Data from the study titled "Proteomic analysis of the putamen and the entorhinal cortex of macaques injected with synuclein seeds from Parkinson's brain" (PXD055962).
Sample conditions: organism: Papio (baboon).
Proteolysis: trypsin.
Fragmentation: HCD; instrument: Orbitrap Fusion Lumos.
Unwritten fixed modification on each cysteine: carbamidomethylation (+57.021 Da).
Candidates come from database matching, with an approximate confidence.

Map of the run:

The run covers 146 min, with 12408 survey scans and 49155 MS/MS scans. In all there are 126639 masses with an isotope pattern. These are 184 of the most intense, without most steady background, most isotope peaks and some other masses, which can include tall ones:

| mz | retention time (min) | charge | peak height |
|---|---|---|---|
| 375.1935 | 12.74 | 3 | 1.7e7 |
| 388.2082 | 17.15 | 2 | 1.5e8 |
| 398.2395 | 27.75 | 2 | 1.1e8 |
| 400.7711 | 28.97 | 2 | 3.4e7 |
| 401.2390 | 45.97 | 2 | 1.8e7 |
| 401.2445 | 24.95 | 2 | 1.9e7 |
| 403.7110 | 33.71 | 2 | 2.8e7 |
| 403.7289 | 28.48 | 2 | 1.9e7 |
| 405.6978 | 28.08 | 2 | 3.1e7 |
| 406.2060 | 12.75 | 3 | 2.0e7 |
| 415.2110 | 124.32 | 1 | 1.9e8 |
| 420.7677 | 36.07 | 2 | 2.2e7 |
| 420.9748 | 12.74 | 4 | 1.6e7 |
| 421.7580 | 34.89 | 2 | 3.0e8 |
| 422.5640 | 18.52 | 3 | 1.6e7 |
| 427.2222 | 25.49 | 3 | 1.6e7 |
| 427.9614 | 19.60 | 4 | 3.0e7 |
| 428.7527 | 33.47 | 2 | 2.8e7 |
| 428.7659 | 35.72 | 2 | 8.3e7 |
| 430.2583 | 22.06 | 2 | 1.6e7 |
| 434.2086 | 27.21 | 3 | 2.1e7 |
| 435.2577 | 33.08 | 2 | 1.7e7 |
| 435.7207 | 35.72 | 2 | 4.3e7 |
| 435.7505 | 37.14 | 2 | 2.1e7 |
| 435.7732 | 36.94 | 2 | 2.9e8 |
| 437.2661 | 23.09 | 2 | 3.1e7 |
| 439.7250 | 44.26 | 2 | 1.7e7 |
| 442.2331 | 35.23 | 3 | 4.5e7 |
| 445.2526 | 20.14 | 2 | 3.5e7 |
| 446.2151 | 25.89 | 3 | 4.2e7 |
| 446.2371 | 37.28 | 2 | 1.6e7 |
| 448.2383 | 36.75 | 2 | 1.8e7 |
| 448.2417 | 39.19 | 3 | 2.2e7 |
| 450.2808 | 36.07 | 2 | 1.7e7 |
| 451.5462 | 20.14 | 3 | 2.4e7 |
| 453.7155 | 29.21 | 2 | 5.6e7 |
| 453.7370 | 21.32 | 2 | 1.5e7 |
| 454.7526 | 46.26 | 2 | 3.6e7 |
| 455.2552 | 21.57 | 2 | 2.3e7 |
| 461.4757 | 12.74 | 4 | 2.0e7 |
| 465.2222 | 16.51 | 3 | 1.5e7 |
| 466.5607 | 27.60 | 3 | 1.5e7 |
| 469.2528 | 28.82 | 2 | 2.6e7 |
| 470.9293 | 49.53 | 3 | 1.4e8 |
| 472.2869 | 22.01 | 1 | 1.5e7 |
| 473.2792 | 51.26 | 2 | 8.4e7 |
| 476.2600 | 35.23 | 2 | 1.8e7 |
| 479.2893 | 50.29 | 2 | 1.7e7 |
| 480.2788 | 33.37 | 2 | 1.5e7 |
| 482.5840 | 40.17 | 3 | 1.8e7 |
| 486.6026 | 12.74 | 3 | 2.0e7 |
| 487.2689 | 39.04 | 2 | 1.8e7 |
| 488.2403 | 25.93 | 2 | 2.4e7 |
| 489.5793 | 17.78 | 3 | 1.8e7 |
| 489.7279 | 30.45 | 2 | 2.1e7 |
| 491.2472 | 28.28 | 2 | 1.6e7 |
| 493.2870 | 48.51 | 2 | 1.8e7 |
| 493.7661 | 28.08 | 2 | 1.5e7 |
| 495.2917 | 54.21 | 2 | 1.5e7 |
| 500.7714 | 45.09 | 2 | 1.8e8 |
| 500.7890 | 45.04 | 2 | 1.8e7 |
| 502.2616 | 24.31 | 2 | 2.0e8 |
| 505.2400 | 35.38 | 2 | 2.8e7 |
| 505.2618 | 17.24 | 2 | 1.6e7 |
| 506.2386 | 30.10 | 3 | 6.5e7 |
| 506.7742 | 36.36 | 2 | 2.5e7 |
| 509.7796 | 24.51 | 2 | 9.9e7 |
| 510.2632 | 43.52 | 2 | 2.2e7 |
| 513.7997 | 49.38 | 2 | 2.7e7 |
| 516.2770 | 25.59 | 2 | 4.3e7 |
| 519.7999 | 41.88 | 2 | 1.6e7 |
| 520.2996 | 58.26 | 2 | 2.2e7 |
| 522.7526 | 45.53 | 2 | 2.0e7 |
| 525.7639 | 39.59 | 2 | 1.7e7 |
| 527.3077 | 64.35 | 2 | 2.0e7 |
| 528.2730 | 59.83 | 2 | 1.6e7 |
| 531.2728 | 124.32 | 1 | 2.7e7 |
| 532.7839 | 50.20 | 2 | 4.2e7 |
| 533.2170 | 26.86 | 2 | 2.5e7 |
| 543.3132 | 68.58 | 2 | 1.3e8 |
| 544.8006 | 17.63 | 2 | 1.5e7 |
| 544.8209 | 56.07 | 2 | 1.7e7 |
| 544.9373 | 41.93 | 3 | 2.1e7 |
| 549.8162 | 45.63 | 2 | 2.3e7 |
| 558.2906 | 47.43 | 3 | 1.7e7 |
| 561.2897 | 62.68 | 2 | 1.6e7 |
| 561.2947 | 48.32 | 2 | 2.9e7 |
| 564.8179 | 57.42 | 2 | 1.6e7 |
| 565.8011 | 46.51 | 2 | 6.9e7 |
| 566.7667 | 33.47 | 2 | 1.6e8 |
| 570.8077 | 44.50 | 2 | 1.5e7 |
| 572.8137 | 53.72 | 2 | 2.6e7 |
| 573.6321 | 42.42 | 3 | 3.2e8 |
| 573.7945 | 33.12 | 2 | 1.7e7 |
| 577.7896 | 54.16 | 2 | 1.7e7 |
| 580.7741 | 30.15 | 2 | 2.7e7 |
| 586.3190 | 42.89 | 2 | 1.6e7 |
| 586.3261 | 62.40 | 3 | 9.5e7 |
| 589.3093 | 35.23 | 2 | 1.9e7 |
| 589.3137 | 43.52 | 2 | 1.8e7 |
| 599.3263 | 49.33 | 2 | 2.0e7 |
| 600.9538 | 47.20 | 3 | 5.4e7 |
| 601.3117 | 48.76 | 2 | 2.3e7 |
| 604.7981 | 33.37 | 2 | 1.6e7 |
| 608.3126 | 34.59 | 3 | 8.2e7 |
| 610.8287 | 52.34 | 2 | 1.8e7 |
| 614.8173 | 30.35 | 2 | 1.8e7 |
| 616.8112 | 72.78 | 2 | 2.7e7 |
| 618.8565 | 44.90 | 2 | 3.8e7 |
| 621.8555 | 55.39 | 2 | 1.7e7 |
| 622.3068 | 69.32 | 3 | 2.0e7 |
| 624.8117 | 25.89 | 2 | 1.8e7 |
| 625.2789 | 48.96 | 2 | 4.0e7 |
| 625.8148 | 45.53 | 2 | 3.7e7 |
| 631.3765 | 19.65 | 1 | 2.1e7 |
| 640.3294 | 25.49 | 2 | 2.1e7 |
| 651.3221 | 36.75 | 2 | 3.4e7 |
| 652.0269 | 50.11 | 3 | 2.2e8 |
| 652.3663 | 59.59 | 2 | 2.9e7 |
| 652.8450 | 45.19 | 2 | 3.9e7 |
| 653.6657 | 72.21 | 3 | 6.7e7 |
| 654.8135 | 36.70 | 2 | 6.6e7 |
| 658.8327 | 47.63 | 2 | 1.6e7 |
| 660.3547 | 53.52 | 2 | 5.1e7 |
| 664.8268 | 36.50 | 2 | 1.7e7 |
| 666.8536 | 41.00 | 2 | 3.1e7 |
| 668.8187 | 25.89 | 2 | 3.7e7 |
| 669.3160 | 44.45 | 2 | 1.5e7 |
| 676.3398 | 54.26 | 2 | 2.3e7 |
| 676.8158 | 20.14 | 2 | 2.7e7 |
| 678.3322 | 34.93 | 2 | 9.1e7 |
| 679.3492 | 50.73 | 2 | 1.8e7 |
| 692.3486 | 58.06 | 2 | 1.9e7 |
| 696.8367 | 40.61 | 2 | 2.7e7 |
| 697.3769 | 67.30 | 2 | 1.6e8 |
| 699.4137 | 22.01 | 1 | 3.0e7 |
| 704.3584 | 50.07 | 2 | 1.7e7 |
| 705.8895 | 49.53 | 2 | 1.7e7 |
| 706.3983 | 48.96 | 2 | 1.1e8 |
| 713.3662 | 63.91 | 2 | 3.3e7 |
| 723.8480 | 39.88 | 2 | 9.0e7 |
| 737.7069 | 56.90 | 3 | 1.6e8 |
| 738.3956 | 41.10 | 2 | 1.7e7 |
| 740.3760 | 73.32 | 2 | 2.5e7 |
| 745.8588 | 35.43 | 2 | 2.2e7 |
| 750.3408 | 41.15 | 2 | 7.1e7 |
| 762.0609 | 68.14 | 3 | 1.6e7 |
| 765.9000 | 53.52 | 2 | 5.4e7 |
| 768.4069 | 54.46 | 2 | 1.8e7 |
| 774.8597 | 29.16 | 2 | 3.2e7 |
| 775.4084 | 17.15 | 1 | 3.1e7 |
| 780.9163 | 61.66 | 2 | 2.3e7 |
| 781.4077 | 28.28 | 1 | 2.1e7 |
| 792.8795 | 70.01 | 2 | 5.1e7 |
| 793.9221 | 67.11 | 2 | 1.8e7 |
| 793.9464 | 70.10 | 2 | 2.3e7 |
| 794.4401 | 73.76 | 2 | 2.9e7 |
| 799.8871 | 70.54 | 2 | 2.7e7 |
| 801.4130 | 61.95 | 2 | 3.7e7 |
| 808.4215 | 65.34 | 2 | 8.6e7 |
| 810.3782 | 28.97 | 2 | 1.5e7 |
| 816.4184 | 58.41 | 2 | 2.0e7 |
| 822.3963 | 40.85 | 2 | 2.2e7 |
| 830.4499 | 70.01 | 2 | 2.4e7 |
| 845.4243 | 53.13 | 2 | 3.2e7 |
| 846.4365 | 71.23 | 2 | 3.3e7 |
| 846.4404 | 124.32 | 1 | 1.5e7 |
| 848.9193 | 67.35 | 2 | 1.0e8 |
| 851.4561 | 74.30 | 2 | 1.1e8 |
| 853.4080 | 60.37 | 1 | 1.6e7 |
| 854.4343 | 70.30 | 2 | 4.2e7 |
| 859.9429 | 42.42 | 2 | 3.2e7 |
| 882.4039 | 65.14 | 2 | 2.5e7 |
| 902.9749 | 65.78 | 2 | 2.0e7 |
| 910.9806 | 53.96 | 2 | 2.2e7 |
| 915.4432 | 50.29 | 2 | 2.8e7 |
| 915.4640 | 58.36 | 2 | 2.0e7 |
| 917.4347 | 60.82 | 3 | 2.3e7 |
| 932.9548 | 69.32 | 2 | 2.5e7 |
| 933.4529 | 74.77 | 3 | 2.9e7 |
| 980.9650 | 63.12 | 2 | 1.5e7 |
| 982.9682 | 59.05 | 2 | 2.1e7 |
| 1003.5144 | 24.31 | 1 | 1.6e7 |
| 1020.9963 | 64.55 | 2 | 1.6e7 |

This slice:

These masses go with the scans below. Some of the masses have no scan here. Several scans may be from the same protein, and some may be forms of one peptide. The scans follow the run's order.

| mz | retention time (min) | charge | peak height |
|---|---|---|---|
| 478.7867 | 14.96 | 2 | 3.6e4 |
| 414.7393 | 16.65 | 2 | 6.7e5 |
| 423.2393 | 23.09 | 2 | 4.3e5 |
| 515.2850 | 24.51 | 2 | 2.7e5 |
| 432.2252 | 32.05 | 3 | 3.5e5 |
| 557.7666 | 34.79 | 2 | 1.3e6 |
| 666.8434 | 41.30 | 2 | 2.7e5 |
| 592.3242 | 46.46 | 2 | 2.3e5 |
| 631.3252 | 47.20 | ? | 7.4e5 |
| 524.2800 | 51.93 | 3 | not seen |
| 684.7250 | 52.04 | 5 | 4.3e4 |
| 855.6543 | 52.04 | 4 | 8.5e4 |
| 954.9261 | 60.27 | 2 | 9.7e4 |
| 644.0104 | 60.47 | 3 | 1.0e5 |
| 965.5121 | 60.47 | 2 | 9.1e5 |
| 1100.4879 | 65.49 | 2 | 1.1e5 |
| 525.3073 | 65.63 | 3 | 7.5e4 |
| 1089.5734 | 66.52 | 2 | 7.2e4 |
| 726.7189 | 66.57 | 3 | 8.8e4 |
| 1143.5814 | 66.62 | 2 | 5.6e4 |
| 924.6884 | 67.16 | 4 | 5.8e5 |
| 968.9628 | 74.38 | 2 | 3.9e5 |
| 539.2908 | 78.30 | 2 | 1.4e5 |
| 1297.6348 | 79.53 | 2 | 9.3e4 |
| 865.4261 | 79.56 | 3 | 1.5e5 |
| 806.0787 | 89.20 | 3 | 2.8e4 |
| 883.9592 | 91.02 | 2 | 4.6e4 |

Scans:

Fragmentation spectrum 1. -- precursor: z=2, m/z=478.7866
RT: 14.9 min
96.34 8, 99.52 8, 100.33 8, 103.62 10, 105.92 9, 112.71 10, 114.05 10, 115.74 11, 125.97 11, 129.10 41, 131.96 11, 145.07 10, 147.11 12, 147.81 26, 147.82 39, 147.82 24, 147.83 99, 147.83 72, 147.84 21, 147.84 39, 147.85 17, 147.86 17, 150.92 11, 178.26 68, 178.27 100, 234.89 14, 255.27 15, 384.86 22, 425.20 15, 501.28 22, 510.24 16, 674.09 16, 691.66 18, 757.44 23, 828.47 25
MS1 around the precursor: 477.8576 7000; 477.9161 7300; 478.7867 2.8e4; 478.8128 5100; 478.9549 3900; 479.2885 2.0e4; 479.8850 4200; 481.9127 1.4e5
Putative IDs: {"KAQKPWAK": "90%"}
Protein: Protein kinase C and casein kinase substrate in neurons protein 1 (PACSIN1, A0A096NHL6, Papio anubis)
Peak labels: 147.11 y1; 501.28 y4; 757.44 y6; 828.47 y7; 129.10 y1-H2O

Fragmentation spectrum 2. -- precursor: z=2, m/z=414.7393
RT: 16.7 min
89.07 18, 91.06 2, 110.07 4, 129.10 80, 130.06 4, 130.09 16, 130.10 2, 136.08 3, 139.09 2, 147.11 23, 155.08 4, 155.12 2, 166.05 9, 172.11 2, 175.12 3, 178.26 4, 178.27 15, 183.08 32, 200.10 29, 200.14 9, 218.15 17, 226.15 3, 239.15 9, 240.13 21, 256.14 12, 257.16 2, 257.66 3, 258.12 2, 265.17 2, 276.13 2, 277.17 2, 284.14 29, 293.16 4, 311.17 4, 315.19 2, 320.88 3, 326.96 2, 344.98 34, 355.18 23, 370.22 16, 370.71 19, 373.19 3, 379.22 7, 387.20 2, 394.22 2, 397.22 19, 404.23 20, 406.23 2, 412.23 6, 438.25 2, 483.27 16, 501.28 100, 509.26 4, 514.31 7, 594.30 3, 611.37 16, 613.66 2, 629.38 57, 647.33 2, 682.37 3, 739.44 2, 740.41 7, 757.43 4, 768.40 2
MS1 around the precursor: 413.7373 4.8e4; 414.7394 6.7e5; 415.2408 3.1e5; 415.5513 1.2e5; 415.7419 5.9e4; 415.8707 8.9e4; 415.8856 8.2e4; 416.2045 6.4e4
Against scan 1, the neutral mass is about 128.09 Da lighter. The peaks in common include scan 1's y1, y4 and y6.
Putative IDs: {"AQKPWAK": "99%"}
Protein: Protein kinase C and casein kinase substrate in neurons protein 1 (PACSIN1, A0A096NHL6, Papio anubis)
Peak labels: 147.11 y1; 218.15 y2; 404.23 y3; 501.28 y4; 629.38 y5; 315.19 y5^2+; 757.43 y6; 379.22 y6^2+; 200.10 b2; 682.37 b6; 129.10 y1-H2O; 130.09 y1-NH3; 200.14 y2-H2O; 387.20 y3-NH3; 483.27 y4-H2O; 740.41 y6-NH3; 370.71 y6-NH3^2+; 183.08 b2-NH3; 311.17 b3-NH3; 594.30 b5-NH3; 172.11 a2; 406.23 precursor-NH3^2+; 226.15 int. KP; 256.14 int. PW-CO; 257.16 int. QK; 258.12 int. WA; 284.14 int. PW; 355.18 int. PWA; 412.23 int. KPW

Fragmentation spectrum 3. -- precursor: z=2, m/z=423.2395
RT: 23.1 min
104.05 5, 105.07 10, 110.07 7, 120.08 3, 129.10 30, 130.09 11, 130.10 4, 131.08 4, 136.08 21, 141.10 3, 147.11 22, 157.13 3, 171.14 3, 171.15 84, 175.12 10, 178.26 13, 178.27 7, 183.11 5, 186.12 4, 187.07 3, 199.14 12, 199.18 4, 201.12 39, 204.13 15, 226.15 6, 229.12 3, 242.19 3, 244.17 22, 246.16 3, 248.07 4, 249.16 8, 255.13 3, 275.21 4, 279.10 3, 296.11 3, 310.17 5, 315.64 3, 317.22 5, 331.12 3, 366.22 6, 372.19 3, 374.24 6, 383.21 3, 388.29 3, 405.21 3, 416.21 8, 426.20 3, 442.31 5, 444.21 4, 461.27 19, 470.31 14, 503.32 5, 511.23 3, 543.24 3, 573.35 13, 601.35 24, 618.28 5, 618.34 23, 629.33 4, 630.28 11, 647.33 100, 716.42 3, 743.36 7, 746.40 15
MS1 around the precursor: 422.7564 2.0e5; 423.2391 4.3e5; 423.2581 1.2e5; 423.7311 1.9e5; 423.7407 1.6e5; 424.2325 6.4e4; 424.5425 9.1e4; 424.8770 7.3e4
Putative IDs: {"VVEGGSGLK": "98%"}
Protein: Transmembrane protein 64 (TMEM64, A0A8I5NSP7, Papio anubis)
Peak labels: 147.11 y1; 317.22 y3; 461.27 y5; 647.33 y7; 746.40 y8; 199.14 b2; 129.10 y1-H2O; 130.09 y1-NH3; 242.19 y2-H2O; 629.33 y7-H2O; 310.17 b3-H2O; 171.15 a2; 331.12 int. EGGS

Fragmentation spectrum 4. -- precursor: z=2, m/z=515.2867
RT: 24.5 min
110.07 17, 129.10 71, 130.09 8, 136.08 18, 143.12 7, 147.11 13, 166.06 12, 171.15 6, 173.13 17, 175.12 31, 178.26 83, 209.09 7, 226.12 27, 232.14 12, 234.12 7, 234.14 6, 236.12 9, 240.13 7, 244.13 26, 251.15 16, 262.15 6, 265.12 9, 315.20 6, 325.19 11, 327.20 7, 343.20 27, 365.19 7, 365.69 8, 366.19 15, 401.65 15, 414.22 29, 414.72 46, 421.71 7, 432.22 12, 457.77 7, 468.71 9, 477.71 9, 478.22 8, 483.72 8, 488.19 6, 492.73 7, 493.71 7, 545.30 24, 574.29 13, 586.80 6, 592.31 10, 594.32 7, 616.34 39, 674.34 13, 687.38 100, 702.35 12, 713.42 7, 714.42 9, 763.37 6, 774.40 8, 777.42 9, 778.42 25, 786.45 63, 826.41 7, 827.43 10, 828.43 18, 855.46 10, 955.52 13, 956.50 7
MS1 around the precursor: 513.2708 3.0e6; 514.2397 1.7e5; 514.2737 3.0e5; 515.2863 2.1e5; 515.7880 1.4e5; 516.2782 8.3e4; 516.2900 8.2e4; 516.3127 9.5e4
Putative IDs: {"DKVAALAEGR": "99%"}
Protein: ADP-ribosylation factor GTPase-activating protein 1 (ARFGAP1, A0A2I3MLM4, Papio anubis)
Peak labels: 175.12 y1; 232.14 y2; 432.22 y4; 545.30 y5; 616.34 y6; 687.38 y7; 786.45 y8; 457.77 y9^2+; 244.13 b2; 343.20 b3; 855.46 b9; 226.12 b2-H2O; 325.19 b3-H2O; 315.20 a3; 327.20 int. AALA

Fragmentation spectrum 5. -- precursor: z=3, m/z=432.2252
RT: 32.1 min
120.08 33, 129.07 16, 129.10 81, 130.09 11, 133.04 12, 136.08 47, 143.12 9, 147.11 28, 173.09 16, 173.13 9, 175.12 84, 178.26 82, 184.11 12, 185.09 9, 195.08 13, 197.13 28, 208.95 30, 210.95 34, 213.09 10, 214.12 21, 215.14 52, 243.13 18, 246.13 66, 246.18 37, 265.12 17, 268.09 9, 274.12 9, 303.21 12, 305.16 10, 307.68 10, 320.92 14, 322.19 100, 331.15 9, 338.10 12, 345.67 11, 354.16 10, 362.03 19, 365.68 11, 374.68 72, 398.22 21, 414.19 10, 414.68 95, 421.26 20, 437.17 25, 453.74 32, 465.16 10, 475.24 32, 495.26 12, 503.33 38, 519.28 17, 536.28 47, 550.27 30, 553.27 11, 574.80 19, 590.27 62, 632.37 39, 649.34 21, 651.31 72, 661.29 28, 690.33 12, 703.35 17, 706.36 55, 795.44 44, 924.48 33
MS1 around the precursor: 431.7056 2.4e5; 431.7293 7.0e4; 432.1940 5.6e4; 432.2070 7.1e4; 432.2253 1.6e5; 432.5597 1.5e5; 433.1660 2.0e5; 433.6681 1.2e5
Putative IDs: {"GAELEYESLKR": "99%"}
Protein: Unconventional myosin-Va (A0A2I3LUX1, Papio anubis)
Peak labels: 175.12 y1; 303.21 y2; 503.33 y4; 632.37 y5; 795.44 y6; 398.22 y6^2+; 924.48 y7; 519.28 y8^2+; 129.07 b2; 307.68 y5-H2O^2+; 453.74 y7-H2O^2+; 574.80 y9-H2O^2+; 136.08 immonium Y

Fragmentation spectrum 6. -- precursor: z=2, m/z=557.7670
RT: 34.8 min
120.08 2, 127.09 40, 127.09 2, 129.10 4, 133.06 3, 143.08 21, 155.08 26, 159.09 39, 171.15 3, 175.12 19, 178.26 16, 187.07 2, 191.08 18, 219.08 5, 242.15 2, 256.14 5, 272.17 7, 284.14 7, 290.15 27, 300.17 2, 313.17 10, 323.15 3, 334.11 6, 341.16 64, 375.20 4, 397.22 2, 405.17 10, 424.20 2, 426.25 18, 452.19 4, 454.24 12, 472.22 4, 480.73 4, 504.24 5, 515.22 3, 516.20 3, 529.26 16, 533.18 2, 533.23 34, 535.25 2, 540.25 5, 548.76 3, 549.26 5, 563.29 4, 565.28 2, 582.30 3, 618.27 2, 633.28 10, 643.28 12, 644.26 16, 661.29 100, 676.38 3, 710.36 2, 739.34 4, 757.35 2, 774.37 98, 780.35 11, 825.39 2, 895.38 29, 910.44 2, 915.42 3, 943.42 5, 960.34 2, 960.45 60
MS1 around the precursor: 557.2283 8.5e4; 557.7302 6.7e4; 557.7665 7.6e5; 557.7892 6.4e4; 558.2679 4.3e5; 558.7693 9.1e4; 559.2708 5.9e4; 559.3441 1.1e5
Putative IDs: {"GPWLQQDDR": "99%"}
Protein: NADH dehydrogenase [ubiquinone] 1 alpha subcomplex subunit 10, mitochondrial (NDUFA10, A0A096NPA4, Papio anubis)
Peak labels: 175.12 y1; 290.15 y2; 405.17 y3; 533.23 y4; 661.29 y5; 774.37 y6; 960.45 y7; 480.73 y7^2+; 529.26 y8^2+; 155.08 b2; 341.16 b3; 454.24 b4; 582.30 b5; 710.36 b6; 825.39 b7; 515.22 y4-H2O; 516.20 y4-NH3; 643.28 y5-H2O; 644.26 y5-NH3; 757.35 y6-NH3; 943.42 y7-NH3; 472.22 y7-NH3^2+; 323.15 b3-H2O; 565.28 b5-NH3; 127.09 a2; 313.17 a3; 426.25 a4; 548.76 precursor-H2O^2+; 549.26 precursor-NH3^2+; 242.15 int. LQ; 256.14 int. PW-CO; 272.17 int. WL-CO; 284.14 int. PW; 300.17 int. WL; 397.22 int. PWL; 159.09 immonium W
Probably mixed in: SMDFEEAER/2 at m/z 557.23, with 219.08 b2; 334.11 b3; 375.20 y3; 504.24 y4; 633.28 y5; 780.35 y6; 895.38 y7

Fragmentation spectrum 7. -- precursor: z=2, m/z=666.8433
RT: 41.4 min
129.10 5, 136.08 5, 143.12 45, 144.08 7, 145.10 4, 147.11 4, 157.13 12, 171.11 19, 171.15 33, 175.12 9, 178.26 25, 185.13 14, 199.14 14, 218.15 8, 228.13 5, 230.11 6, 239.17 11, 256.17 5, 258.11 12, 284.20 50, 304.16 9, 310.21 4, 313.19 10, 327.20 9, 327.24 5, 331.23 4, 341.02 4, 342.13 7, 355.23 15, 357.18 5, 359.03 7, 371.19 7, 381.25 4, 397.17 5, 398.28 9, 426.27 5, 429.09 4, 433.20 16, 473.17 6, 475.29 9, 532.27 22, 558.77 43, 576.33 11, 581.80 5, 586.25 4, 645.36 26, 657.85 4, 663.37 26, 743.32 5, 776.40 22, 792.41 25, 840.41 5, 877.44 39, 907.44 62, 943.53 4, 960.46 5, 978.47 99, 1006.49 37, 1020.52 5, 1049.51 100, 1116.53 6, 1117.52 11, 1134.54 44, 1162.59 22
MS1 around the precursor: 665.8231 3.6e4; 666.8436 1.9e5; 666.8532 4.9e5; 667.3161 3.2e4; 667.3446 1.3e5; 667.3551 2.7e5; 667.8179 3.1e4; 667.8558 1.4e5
Putative IDs: {"VVQETMLVEER": "99%"}
Protein: Erythrocyte membrane protein band 4.1 like 3 (EPB41L3, A0A2I3MPL2, Papio anubis)
Peak labels: 175.12 y1; 304.16 y2; 433.20 y3; 532.27 y4; 645.36 y5; 776.40 y6; 877.44 y7; 1006.49 y8; 1134.54 y9; 199.14 b2; 327.20 b3; 1116.53 y9-H2O; 1117.52 y9-NH3; 558.77 y9-H2O^2+; 171.15 a2; 357.18 int. VQE
Probably mixed in: GILAADESTGSIAK/2 at m/z 666.85, with 147.11 y1; 171.11 b2; 218.15 y2; 284.20 b3; 331.23 y3; 355.23 b4; 426.27 b5; 475.29 y5; 576.33 y6; 663.37 y7; 792.41 y8; 907.44 y9; 978.47 y10; 1049.51 y11; 1162.59 y12

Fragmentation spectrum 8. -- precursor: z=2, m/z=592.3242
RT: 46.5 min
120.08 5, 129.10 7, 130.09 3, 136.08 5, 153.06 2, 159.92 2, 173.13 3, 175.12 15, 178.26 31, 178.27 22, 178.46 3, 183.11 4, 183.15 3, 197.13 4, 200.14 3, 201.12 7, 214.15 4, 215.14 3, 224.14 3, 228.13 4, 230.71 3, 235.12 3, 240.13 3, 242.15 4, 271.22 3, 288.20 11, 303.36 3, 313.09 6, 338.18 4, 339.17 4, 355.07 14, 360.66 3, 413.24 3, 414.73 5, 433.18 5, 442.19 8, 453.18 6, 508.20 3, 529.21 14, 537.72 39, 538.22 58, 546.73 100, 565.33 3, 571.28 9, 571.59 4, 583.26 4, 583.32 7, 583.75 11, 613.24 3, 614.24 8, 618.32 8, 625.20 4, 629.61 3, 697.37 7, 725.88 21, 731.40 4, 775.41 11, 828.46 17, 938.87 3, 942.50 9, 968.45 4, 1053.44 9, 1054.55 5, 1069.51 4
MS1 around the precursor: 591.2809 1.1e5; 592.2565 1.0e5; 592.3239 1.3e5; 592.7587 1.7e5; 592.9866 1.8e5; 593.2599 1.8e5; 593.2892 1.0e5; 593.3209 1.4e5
Putative IDs: {"QLNPINLTDR": "90%"}
Protein: RNA 3'-terminal phosphate cyclase (RTCA, A0A096MT18, Papio anubis)
Peak labels: 175.12 y1; 618.32 y5; 731.40 y6; 828.46 y7; 414.73 y7^2+; 942.50 y8; 242.15 b2; 224.14 b2-H2O; 338.18 b3-H2O; 339.17 b3-NH3; 214.15 a2; 583.32 precursor-H2O^2+

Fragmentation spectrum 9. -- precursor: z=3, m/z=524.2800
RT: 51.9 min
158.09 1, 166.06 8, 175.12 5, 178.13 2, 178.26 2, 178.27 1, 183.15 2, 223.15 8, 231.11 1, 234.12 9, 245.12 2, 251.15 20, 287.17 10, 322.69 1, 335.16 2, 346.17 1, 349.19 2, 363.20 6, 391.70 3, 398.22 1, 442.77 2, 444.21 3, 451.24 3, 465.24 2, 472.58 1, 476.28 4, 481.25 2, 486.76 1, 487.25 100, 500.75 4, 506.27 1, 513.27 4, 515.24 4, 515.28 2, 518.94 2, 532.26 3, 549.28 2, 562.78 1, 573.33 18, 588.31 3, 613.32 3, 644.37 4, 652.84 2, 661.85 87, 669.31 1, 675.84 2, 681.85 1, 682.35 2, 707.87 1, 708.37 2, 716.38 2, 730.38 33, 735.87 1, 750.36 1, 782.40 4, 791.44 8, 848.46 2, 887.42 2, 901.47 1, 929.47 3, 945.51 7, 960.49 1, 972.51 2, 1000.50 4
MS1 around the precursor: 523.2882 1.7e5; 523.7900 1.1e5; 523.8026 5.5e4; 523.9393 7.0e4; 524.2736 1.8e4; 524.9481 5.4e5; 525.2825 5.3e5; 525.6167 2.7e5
Putative IDs: unidentified

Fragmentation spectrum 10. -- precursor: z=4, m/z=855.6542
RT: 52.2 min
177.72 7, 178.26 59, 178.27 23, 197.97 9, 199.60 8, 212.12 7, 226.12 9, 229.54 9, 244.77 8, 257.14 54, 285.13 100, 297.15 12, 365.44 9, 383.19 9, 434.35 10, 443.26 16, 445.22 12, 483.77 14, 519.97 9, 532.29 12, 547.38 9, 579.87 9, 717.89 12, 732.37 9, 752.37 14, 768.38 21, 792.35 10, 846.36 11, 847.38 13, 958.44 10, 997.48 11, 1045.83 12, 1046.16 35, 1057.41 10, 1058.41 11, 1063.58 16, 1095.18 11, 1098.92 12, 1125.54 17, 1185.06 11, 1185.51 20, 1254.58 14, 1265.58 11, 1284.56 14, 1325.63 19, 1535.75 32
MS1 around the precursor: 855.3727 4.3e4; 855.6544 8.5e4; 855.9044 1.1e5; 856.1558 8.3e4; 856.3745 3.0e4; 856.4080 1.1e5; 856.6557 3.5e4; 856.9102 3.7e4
Putative IDs: {"HFPEAGIHYADSTTGDGKPLAEDYSGNLSLEK": "90%"}
Protein: NADH dehydrogenase [ubiquinone] 1 alpha subcomplex subunit 10, mitochondrial (NDUFA10, A0A096NPA4, Papio anubis)
Peak labels: 1125.54 y10; 1254.58 y11; 1325.63 y12; 1535.75 y14; 768.38 y14^2+; 997.48 y19^2+; 1045.83 y30^3+; 285.13 b2; 752.37 b7; 445.22 b8^2+; 257.14 a2; 1046.16 y30^3+ iso1

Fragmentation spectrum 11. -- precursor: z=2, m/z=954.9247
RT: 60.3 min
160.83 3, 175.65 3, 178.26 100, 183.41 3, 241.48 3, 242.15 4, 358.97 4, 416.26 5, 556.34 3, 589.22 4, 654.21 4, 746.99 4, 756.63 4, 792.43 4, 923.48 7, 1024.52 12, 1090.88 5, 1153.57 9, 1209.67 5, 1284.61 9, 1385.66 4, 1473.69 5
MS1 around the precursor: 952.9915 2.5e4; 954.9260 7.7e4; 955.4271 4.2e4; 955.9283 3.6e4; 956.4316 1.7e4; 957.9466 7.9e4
Putative IDs: {"SAYDSTMETMNYVQIR": "90%"}
Protein: ATP-citrate synthase (ACLY, A0A2I3M8B0, Papio anubis)
Peak labels: 416.26 y3; 792.43 y6; 923.48 y7; 1024.52 y8; 1153.57 y9; 1284.61 y10; 1385.66 y11

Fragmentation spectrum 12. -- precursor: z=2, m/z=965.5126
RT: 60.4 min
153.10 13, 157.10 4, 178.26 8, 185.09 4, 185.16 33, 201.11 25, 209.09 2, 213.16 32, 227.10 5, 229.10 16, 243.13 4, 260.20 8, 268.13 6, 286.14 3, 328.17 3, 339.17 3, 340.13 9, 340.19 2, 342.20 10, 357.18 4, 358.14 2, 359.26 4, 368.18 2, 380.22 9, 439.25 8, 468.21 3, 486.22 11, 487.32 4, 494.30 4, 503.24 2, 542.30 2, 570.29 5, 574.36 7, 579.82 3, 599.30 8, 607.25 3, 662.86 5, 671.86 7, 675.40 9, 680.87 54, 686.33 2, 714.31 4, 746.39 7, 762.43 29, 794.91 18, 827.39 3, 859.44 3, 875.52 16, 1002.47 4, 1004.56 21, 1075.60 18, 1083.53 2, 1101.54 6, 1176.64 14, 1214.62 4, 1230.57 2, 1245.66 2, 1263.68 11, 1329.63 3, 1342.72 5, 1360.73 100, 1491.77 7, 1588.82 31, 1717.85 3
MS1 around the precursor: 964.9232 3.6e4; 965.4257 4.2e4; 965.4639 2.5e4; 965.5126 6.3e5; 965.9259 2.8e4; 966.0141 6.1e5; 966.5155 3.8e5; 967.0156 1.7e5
Putative IDs: {"VLEPMPSTAEISTSGAVLK": "99%"}
Protein: Contactin-1 (CNTN1, A0A096MQ08, Papio anubis)
Peak labels: 260.20 y2; 359.26 y3; 487.32 y5; 574.36 y6; 675.40 y7; 762.43 y8; 875.52 y9; 1004.56 y10; 1075.60 y11; 1176.64 y12; 1263.68 y13; 1360.73 y14; 680.87 y14^2+; 1491.77 y15; 746.39 y15^2+; 1588.82 y16; 794.91 y16^2+; 1717.85 y17; 859.44 y17^2+; 213.16 b2; 342.20 b3; 439.25 b4; 570.29 b5; 579.82 y12-H2O^2+; 1245.66 y13-H2O; 1342.72 y14-H2O; 671.86 y14-H2O^2+; 185.16 a2; 542.30 a5; 157.10 int. PS-CO; 185.09 int. PS; 201.11 int. PM-CO; 209.09 int. EP-H2O; 227.10 int. EP; 229.10 int. PM; 243.13 int. LE; 268.13 int. PST-H2O; 286.14 int. PST; 340.13 int. EPM-H2O; 340.19 int. LEP; 357.18 int. PSTA; 358.14 int. EPM; 486.22 int. PSTAE; 599.30 int. PSTAEI

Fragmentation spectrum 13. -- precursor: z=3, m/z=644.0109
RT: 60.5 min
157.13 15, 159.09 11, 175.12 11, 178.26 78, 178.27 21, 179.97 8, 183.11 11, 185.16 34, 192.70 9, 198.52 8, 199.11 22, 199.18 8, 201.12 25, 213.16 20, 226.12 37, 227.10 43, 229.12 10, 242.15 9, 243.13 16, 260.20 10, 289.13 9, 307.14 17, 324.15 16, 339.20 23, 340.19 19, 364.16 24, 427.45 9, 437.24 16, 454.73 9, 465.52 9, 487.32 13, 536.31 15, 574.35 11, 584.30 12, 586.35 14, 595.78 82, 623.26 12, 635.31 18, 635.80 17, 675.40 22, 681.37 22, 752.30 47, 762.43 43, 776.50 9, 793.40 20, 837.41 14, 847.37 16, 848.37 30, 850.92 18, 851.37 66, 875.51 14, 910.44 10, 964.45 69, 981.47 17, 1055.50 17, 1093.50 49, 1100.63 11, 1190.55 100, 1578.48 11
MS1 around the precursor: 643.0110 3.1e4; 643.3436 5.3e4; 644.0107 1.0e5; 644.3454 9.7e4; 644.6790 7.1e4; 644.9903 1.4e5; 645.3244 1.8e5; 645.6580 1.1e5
The same neutral mass as scan 12, at another charge and at about the same time. The peaks in common include that scan's b2, y2, y5, y6, y7, y8 and y9.
Putative IDs: {"VLEPMPSTAEISTSGAVLK": "90%"}
Protein: Contactin-1 (CNTN1, A0A096MQ08, Papio anubis)
Peak labels: 260.20 y2; 487.32 y5; 574.35 y6; 675.40 y7; 762.43 y8; 875.51 y9; 213.16 b2; 1055.50 b10; 850.92 y17-NH3^2+; 837.41 b8-H2O; 185.16 a2

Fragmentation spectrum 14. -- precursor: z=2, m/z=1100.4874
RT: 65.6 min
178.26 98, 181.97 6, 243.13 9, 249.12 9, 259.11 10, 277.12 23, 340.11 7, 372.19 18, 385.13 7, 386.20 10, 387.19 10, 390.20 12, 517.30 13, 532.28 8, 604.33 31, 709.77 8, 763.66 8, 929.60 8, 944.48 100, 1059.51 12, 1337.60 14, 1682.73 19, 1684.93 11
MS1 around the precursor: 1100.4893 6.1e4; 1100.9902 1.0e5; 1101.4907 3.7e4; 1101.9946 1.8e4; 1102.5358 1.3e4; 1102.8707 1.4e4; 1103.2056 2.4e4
Putative IDs: {"EFLESQEDYDPGWSLQEK": "90%"}
Protein: ADP-ribosylation factor GTPase-activating protein 1 (ARFGAP1, A0A2I3MLM4, Papio anubis)
Peak labels: 517.30 y4; 604.33 y5; 944.48 y8; 1059.51 y9; 1337.60 y11; 277.12 b2; 390.20 b3; 386.20 y3-H2O; 387.19 y3-NH3; 259.11 b2-H2O; 372.19 b3-H2O; 249.12 a2; 243.13 int. LE

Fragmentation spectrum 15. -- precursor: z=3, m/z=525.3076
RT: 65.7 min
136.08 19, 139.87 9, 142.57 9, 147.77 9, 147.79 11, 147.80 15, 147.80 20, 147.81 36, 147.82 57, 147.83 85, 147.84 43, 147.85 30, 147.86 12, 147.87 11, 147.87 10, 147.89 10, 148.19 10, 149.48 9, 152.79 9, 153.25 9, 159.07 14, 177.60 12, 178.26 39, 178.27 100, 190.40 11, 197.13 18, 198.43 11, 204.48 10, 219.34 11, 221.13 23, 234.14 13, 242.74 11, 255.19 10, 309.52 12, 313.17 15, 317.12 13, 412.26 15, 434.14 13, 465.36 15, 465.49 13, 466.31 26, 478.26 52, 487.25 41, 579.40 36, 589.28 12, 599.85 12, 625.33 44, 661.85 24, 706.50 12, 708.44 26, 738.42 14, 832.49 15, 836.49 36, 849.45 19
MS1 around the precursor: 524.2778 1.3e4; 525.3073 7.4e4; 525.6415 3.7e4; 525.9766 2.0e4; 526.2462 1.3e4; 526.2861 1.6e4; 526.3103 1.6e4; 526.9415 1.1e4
Putative IDs: {"IRPVIEQIFPFSK": "99%"}
Protein: NAD(P)H oxidoreductase RTN4IP1, mitochondrial (RTN4IP1, A0A096NR61, Papio anubis)
Peak labels: 234.14 y2; 478.26 y4; 625.33 y5; 313.17 y5^2+; 738.42 y6; 466.31 b4; 579.40 b5; 708.44 b6; 836.49 b7; 849.45 y7-NH3

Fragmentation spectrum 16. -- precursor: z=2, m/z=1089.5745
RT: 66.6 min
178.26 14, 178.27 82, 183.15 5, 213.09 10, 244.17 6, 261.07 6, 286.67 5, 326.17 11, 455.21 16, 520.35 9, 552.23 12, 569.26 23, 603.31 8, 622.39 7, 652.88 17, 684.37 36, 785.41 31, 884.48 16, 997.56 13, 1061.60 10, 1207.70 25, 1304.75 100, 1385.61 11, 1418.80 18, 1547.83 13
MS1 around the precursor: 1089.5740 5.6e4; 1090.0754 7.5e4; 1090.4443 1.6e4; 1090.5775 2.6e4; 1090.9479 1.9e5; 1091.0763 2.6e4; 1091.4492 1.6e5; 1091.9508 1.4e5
Putative IDs: {"AAYPDLENPPLLVTPSQQPK": "90%"}
Protein: Arginine--tRNA ligase, cytoplasmic (RARS1, A0A096MLR0, Papio anubis)
Peak labels: 244.17 y2; 684.37 y6; 785.41 y7; 884.48 y8; 997.56 y9; 1207.70 y11; 1304.75 y12; 652.88 y12^2+; 1418.80 y13; 1547.83 y14; 213.09 int. PD; 326.17 int. PDL; 455.21 int. PDLE; 520.35 int. PPLLV; 569.26 int. PDLEN

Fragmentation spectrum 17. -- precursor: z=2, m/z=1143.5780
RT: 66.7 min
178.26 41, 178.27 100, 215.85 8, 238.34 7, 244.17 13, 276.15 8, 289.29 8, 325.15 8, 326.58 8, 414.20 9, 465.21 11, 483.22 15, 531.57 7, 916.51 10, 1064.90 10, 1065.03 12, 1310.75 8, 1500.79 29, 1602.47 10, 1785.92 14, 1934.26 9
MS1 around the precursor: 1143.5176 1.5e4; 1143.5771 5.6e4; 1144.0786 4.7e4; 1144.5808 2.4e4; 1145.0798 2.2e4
Putative IDs: {"SAPSSAPSTPLSTDAPEFLSVPK": "60%"}
Protein: Cytoplasmic phosphatidylinositol transfer protein 1 (PITPNC1, A0A2I3LG71, Papio anubis), if the peptide is right
Peak labels: 244.17 y2; 916.51 y8; 1500.79 y14; 1785.92 y17; 325.15 b4-H2O; 483.22 b6-H2O

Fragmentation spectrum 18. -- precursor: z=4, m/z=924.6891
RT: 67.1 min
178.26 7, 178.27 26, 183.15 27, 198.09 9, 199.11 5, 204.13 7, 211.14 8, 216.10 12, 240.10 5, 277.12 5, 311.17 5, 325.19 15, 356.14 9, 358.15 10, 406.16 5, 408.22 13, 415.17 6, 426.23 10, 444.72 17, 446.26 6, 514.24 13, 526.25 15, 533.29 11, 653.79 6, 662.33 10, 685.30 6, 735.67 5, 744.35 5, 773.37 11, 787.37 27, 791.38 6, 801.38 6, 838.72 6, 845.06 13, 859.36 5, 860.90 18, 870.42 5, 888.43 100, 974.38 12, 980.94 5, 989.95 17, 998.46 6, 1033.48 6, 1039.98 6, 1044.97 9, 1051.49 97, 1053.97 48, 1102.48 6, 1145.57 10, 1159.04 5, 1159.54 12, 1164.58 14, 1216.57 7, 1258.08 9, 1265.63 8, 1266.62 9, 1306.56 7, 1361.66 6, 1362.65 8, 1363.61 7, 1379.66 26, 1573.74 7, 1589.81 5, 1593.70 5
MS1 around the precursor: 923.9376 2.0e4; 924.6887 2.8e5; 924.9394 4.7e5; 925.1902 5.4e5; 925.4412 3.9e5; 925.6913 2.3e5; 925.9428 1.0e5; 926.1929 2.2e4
Putative IDs: {"YGHGVSEEDKGFGPIFEEQPINTIYPEESLEGK": "99%"}
Protein: Contactin-1 (CNTN1, A0A096MQ08, Papio anubis)
Peak labels: 204.13 y2; 446.26 y4; 533.29 y5; 662.33 y6; 791.38 y7; 888.43 y8; 444.72 y8^2+; 1051.49 y9; 526.25 y9^2+; 1164.58 y10; 1265.63 y11; 1379.66 y12; 1589.81 y14; 358.15 b3; 415.17 b4; 514.24 b5; 859.36 b8; 974.38 b9; 1102.48 b10; 1306.56 b12; 653.79 b12^2+; 1573.74 b15; 787.37 b15^2+; 860.90 b16^2+; 989.95 b18^2+; 1053.97 b19^2+; 1159.04 b21^2+; 773.37 y7-H2O; 870.42 y8-H2O; 1033.48 y9-H2O; 1362.65 y12-NH3; 980.94 b18-H2O^2+; 1044.97 b19-H2O^2+; 1258.08 b23-NH3^2+; 183.15 int. PI-CO; 198.09 int. NT-H2O; 211.14 int. PI; 216.10 int. NT; 277.12 int. FE; 325.19 int. PIN; 356.14 int. PEE; 406.16 int. FEE; 426.23 int. PINT; 685.30 int. PEESLE; 744.35 int. PIFEEQ; 1159.54 b21^2+ iso1

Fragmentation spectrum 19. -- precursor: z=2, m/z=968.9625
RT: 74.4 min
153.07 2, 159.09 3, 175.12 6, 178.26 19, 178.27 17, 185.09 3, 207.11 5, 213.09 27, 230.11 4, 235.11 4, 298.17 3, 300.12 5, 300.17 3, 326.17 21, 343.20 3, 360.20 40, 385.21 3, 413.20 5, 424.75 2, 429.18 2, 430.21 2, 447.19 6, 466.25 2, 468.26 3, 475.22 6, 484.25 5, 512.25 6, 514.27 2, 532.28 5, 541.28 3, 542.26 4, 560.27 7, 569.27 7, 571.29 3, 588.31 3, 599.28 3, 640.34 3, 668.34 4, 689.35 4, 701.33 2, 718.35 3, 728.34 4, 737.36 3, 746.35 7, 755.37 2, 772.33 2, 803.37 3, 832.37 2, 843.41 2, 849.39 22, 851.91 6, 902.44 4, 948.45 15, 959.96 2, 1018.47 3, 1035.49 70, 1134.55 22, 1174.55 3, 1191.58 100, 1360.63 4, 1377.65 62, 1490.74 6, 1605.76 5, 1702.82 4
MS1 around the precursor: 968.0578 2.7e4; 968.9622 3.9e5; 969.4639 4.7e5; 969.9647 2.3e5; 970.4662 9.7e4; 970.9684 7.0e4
Putative IDs: {"FSPDLWGVSVCTIDGQR": "99%"}
Protein: glutaminase (GLS, A0A096NG62, Papio anubis)
Peak labels: 175.12 y1; 360.20 y3; 475.22 y4; 588.31 y5; 689.35 y6; 849.39 y7; 948.45 y8; 1035.49 y9; 1134.55 y10; 1191.58 y11; 1377.65 y12; 1490.74 y13; 1605.76 y14; 1702.82 y15; 851.91 y15^2+; 235.11 b2; 447.19 b4; 560.27 b5; 746.35 b6; 803.37 b7; 902.44 b8; 571.29 y5-NH3; 832.37 y7-NH3; 1174.55 y11-NH3; 1360.63 y12-NH3; 737.36 y13-NH3^2+; 429.18 b4-H2O; 542.26 b5-H2O; 728.34 b6-H2O; 207.11 a2; 532.28 a5; 718.35 a6; 959.96 precursor-H2O^2+; 185.09 int. SP; 213.09 int. PD; 300.12 int. SPD; 300.17 int. LW; 326.17 int. PDL; 343.20 int. GVSV; 413.20 int. SPDL; 430.21 int. WGVS; 512.25 int. PDLW; 569.27 int. PDLWG; 668.34 int. PDLWGV; 159.09 immonium W

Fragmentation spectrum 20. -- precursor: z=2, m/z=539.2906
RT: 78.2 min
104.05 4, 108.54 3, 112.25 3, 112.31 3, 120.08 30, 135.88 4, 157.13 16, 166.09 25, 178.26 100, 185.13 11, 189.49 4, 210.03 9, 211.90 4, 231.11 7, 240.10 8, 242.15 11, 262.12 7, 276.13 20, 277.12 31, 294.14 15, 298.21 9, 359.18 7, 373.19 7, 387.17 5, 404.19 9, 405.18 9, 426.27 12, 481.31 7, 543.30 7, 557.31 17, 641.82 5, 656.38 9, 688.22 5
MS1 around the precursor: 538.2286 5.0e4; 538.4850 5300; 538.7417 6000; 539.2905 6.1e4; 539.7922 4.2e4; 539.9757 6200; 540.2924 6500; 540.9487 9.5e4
Putative IDs: {"ALLQMVQQF": "99%"}
Protein: Dynamin-1 (DNM1, A0A096P0L7, Papio anubis)
Peak labels: 166.09 y1; 294.14 y2; 185.13 b2; 298.21 b3; 426.27 b4; 557.31 b5; 656.38 b6; 276.13 y2-H2O; 277.12 y2-NH3; 404.19 y3-H2O; 405.18 y3-NH3; 157.13 a2; 242.15 int. LQ; 359.18 int. QMV; 373.19 int. LQM; 104.05 immonium M; 120.08 immonium F

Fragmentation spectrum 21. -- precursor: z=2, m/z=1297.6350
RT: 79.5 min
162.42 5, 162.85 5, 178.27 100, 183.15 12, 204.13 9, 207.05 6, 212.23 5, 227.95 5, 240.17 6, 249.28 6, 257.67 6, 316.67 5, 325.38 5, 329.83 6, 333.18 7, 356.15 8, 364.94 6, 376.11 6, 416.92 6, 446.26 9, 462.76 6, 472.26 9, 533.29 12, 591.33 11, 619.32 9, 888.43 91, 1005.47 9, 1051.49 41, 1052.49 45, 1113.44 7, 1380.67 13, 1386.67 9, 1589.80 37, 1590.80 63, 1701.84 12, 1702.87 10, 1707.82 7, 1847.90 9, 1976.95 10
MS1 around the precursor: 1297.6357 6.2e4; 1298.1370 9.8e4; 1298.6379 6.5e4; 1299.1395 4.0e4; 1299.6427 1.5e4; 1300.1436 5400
Relative to scan 18, the neutral mass is about 1101.47 Da lighter. The peaks in common include scan 18's y2, y4, y5, y8, y9 and y14. Moved by the same mass: that scan's b15 to 472.26 (b5 here).
Putative IDs: {"GFGPIFEEQPINTIYPEESLEGK": "90%"}
Protein: Contactin-1 (CNTN1, A0A096MQ08, Papio anubis)
Peak labels: 204.13 y2; 333.18 y3; 446.26 y4; 533.29 y5; 888.43 y8; 1051.49 y9; 1589.80 y14; 472.26 b5; 619.32 b6; 1005.47 b9; 591.33 a6; 356.15 int. PEE; 1052.49 y9 iso1; 1590.80 y14 iso1

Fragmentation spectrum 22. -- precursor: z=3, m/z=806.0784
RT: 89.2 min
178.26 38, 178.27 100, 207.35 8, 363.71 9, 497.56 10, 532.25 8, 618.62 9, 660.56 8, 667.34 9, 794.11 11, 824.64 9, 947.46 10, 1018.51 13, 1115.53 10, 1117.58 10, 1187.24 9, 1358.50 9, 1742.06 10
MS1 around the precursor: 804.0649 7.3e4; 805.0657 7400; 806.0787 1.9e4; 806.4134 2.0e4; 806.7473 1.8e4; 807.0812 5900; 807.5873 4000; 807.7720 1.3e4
Putative IDs: {"GPELAAQPSTYLAVAEELADVSGK": "60%"}
Protein: NADP-retinol dehydrogenase (RDH13, A0A0A0MWI0, Papio anubis), if the peptide is right
Peak labels: 947.46 y9; 1018.51 y10; 1117.58 y11; 667.34 b7; 1115.53 b11

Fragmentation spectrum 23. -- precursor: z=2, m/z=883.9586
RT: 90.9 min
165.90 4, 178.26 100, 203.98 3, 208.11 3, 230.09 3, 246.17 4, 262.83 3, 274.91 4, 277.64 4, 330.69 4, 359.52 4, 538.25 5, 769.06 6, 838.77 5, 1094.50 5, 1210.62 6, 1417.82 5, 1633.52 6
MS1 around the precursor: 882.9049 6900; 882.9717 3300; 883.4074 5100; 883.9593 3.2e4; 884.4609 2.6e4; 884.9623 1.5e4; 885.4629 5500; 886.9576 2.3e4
Putative IDs: {"ALLQMVQQFAVDFEK": "60%"}
Protein: Dynamin-1 (DNM1, A0A096P0L7, Papio anubis), if the peptide is right
Peak labels: 538.25 y4; 1210.62 y10; 1094.50 y9-NH3

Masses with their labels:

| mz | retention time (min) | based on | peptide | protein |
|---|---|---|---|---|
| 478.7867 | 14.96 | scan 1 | KAQKPWAK | PACSIN1 |
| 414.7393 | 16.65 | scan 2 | AQKPWAK | PACSIN1 |
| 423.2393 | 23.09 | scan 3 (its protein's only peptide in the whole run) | VVEGGSGLK | TMEM64 (rests on one peptide) |
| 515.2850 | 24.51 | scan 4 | DKVAALAEGR | ARFGAP1 |
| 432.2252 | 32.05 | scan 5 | GAELEYESLKR | Unconventional myosin-Va (A0A2I3LUX1) |
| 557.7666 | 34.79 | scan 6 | GPWLQQDDR | NDUFA10 |
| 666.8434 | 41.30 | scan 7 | VVQETMLVEER | EPB41L3 |
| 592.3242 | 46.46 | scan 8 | QLNPINLTDR | RTCA |
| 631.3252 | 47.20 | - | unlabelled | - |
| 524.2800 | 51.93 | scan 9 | unlabelled | - |
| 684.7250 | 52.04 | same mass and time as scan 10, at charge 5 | HFPEAGIHYADSTTGDGKPLAEDYSGNLSLEK | NDUFA10 |
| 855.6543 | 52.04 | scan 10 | HFPEAGIHYADSTTGDGKPLAEDYSGNLSLEK | NDUFA10 |
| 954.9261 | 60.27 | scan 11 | SAYDSTMETMNYVQIR | ACLY |
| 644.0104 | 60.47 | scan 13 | VLEPMPSTAEISTSGAVLK | CNTN1 |
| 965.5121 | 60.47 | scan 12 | VLEPMPSTAEISTSGAVLK | CNTN1 |
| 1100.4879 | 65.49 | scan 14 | EFLESQEDYDPGWSLQEK | ARFGAP1 |
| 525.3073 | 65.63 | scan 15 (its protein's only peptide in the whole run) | IRPVIEQIFPFSK | RTN4IP1 (rests on one peptide) |
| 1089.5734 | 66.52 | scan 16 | AAYPDLENPPLLVTPSQQPK | RARS1 |
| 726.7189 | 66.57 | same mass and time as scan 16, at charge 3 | AAYPDLENPPLLVTPSQQPK | RARS1 |
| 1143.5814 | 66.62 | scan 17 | SAPSSAPSTPLSTDAPEFLSVPK (uncertain) | PITPNC1, if the peptide is right |
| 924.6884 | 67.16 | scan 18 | YGHGVSEEDKGFGPIFEEQPINTIYPEESLEGK | CNTN1 |
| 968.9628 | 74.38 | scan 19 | FSPDLWGVSVCTIDGQR | GLS |
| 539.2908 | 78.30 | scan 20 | ALLQMVQQF | DNM1 |
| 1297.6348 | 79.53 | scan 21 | GFGPIFEEQPINTIYPEESLEGK | CNTN1 |
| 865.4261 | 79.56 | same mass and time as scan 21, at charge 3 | GFGPIFEEQPINTIYPEESLEGK | CNTN1 |
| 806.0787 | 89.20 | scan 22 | GPELAAQPSTYLAVAEELADVSGK (uncertain) | RDH13, if the peptide is right |
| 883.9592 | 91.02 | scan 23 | ALLQMVQQFAVDFEK (uncertain) | DNM1, if the peptide is right |

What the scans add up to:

- Scans 1 and 2: 2 peptides of Protein kinase C and casein kinase substrate in neurons protein 1 (PACSIN1, A0A096NHL6, Papio anubis). These scans cover residues 141-148 of its 444 residues.
- Scans 4 and 14: 2 peptides of ADP-ribosylation factor GTPase-activating protein 1 (ARFGAP1, A0A2I3MLM4, Papio anubis). These scans cover residues 85-102 and 113-122 of its 416 residues.
- Scans 6 and 10: 2 peptides of NADH dehydrogenase [ubiquinone] 1 alpha subcomplex subunit 10, mitochondrial (NDUFA10, A0A096NPA4, Papio anubis). These scans cover residues 85-116 and 281-289 of its 355 residues.
- Scans 12, 13, 18 and 21: 3 peptides of Contactin-1 (CNTN1, A0A096MQ08, Papio anubis). These scans cover residues 62-94 and 312-330 of its 1069 residues.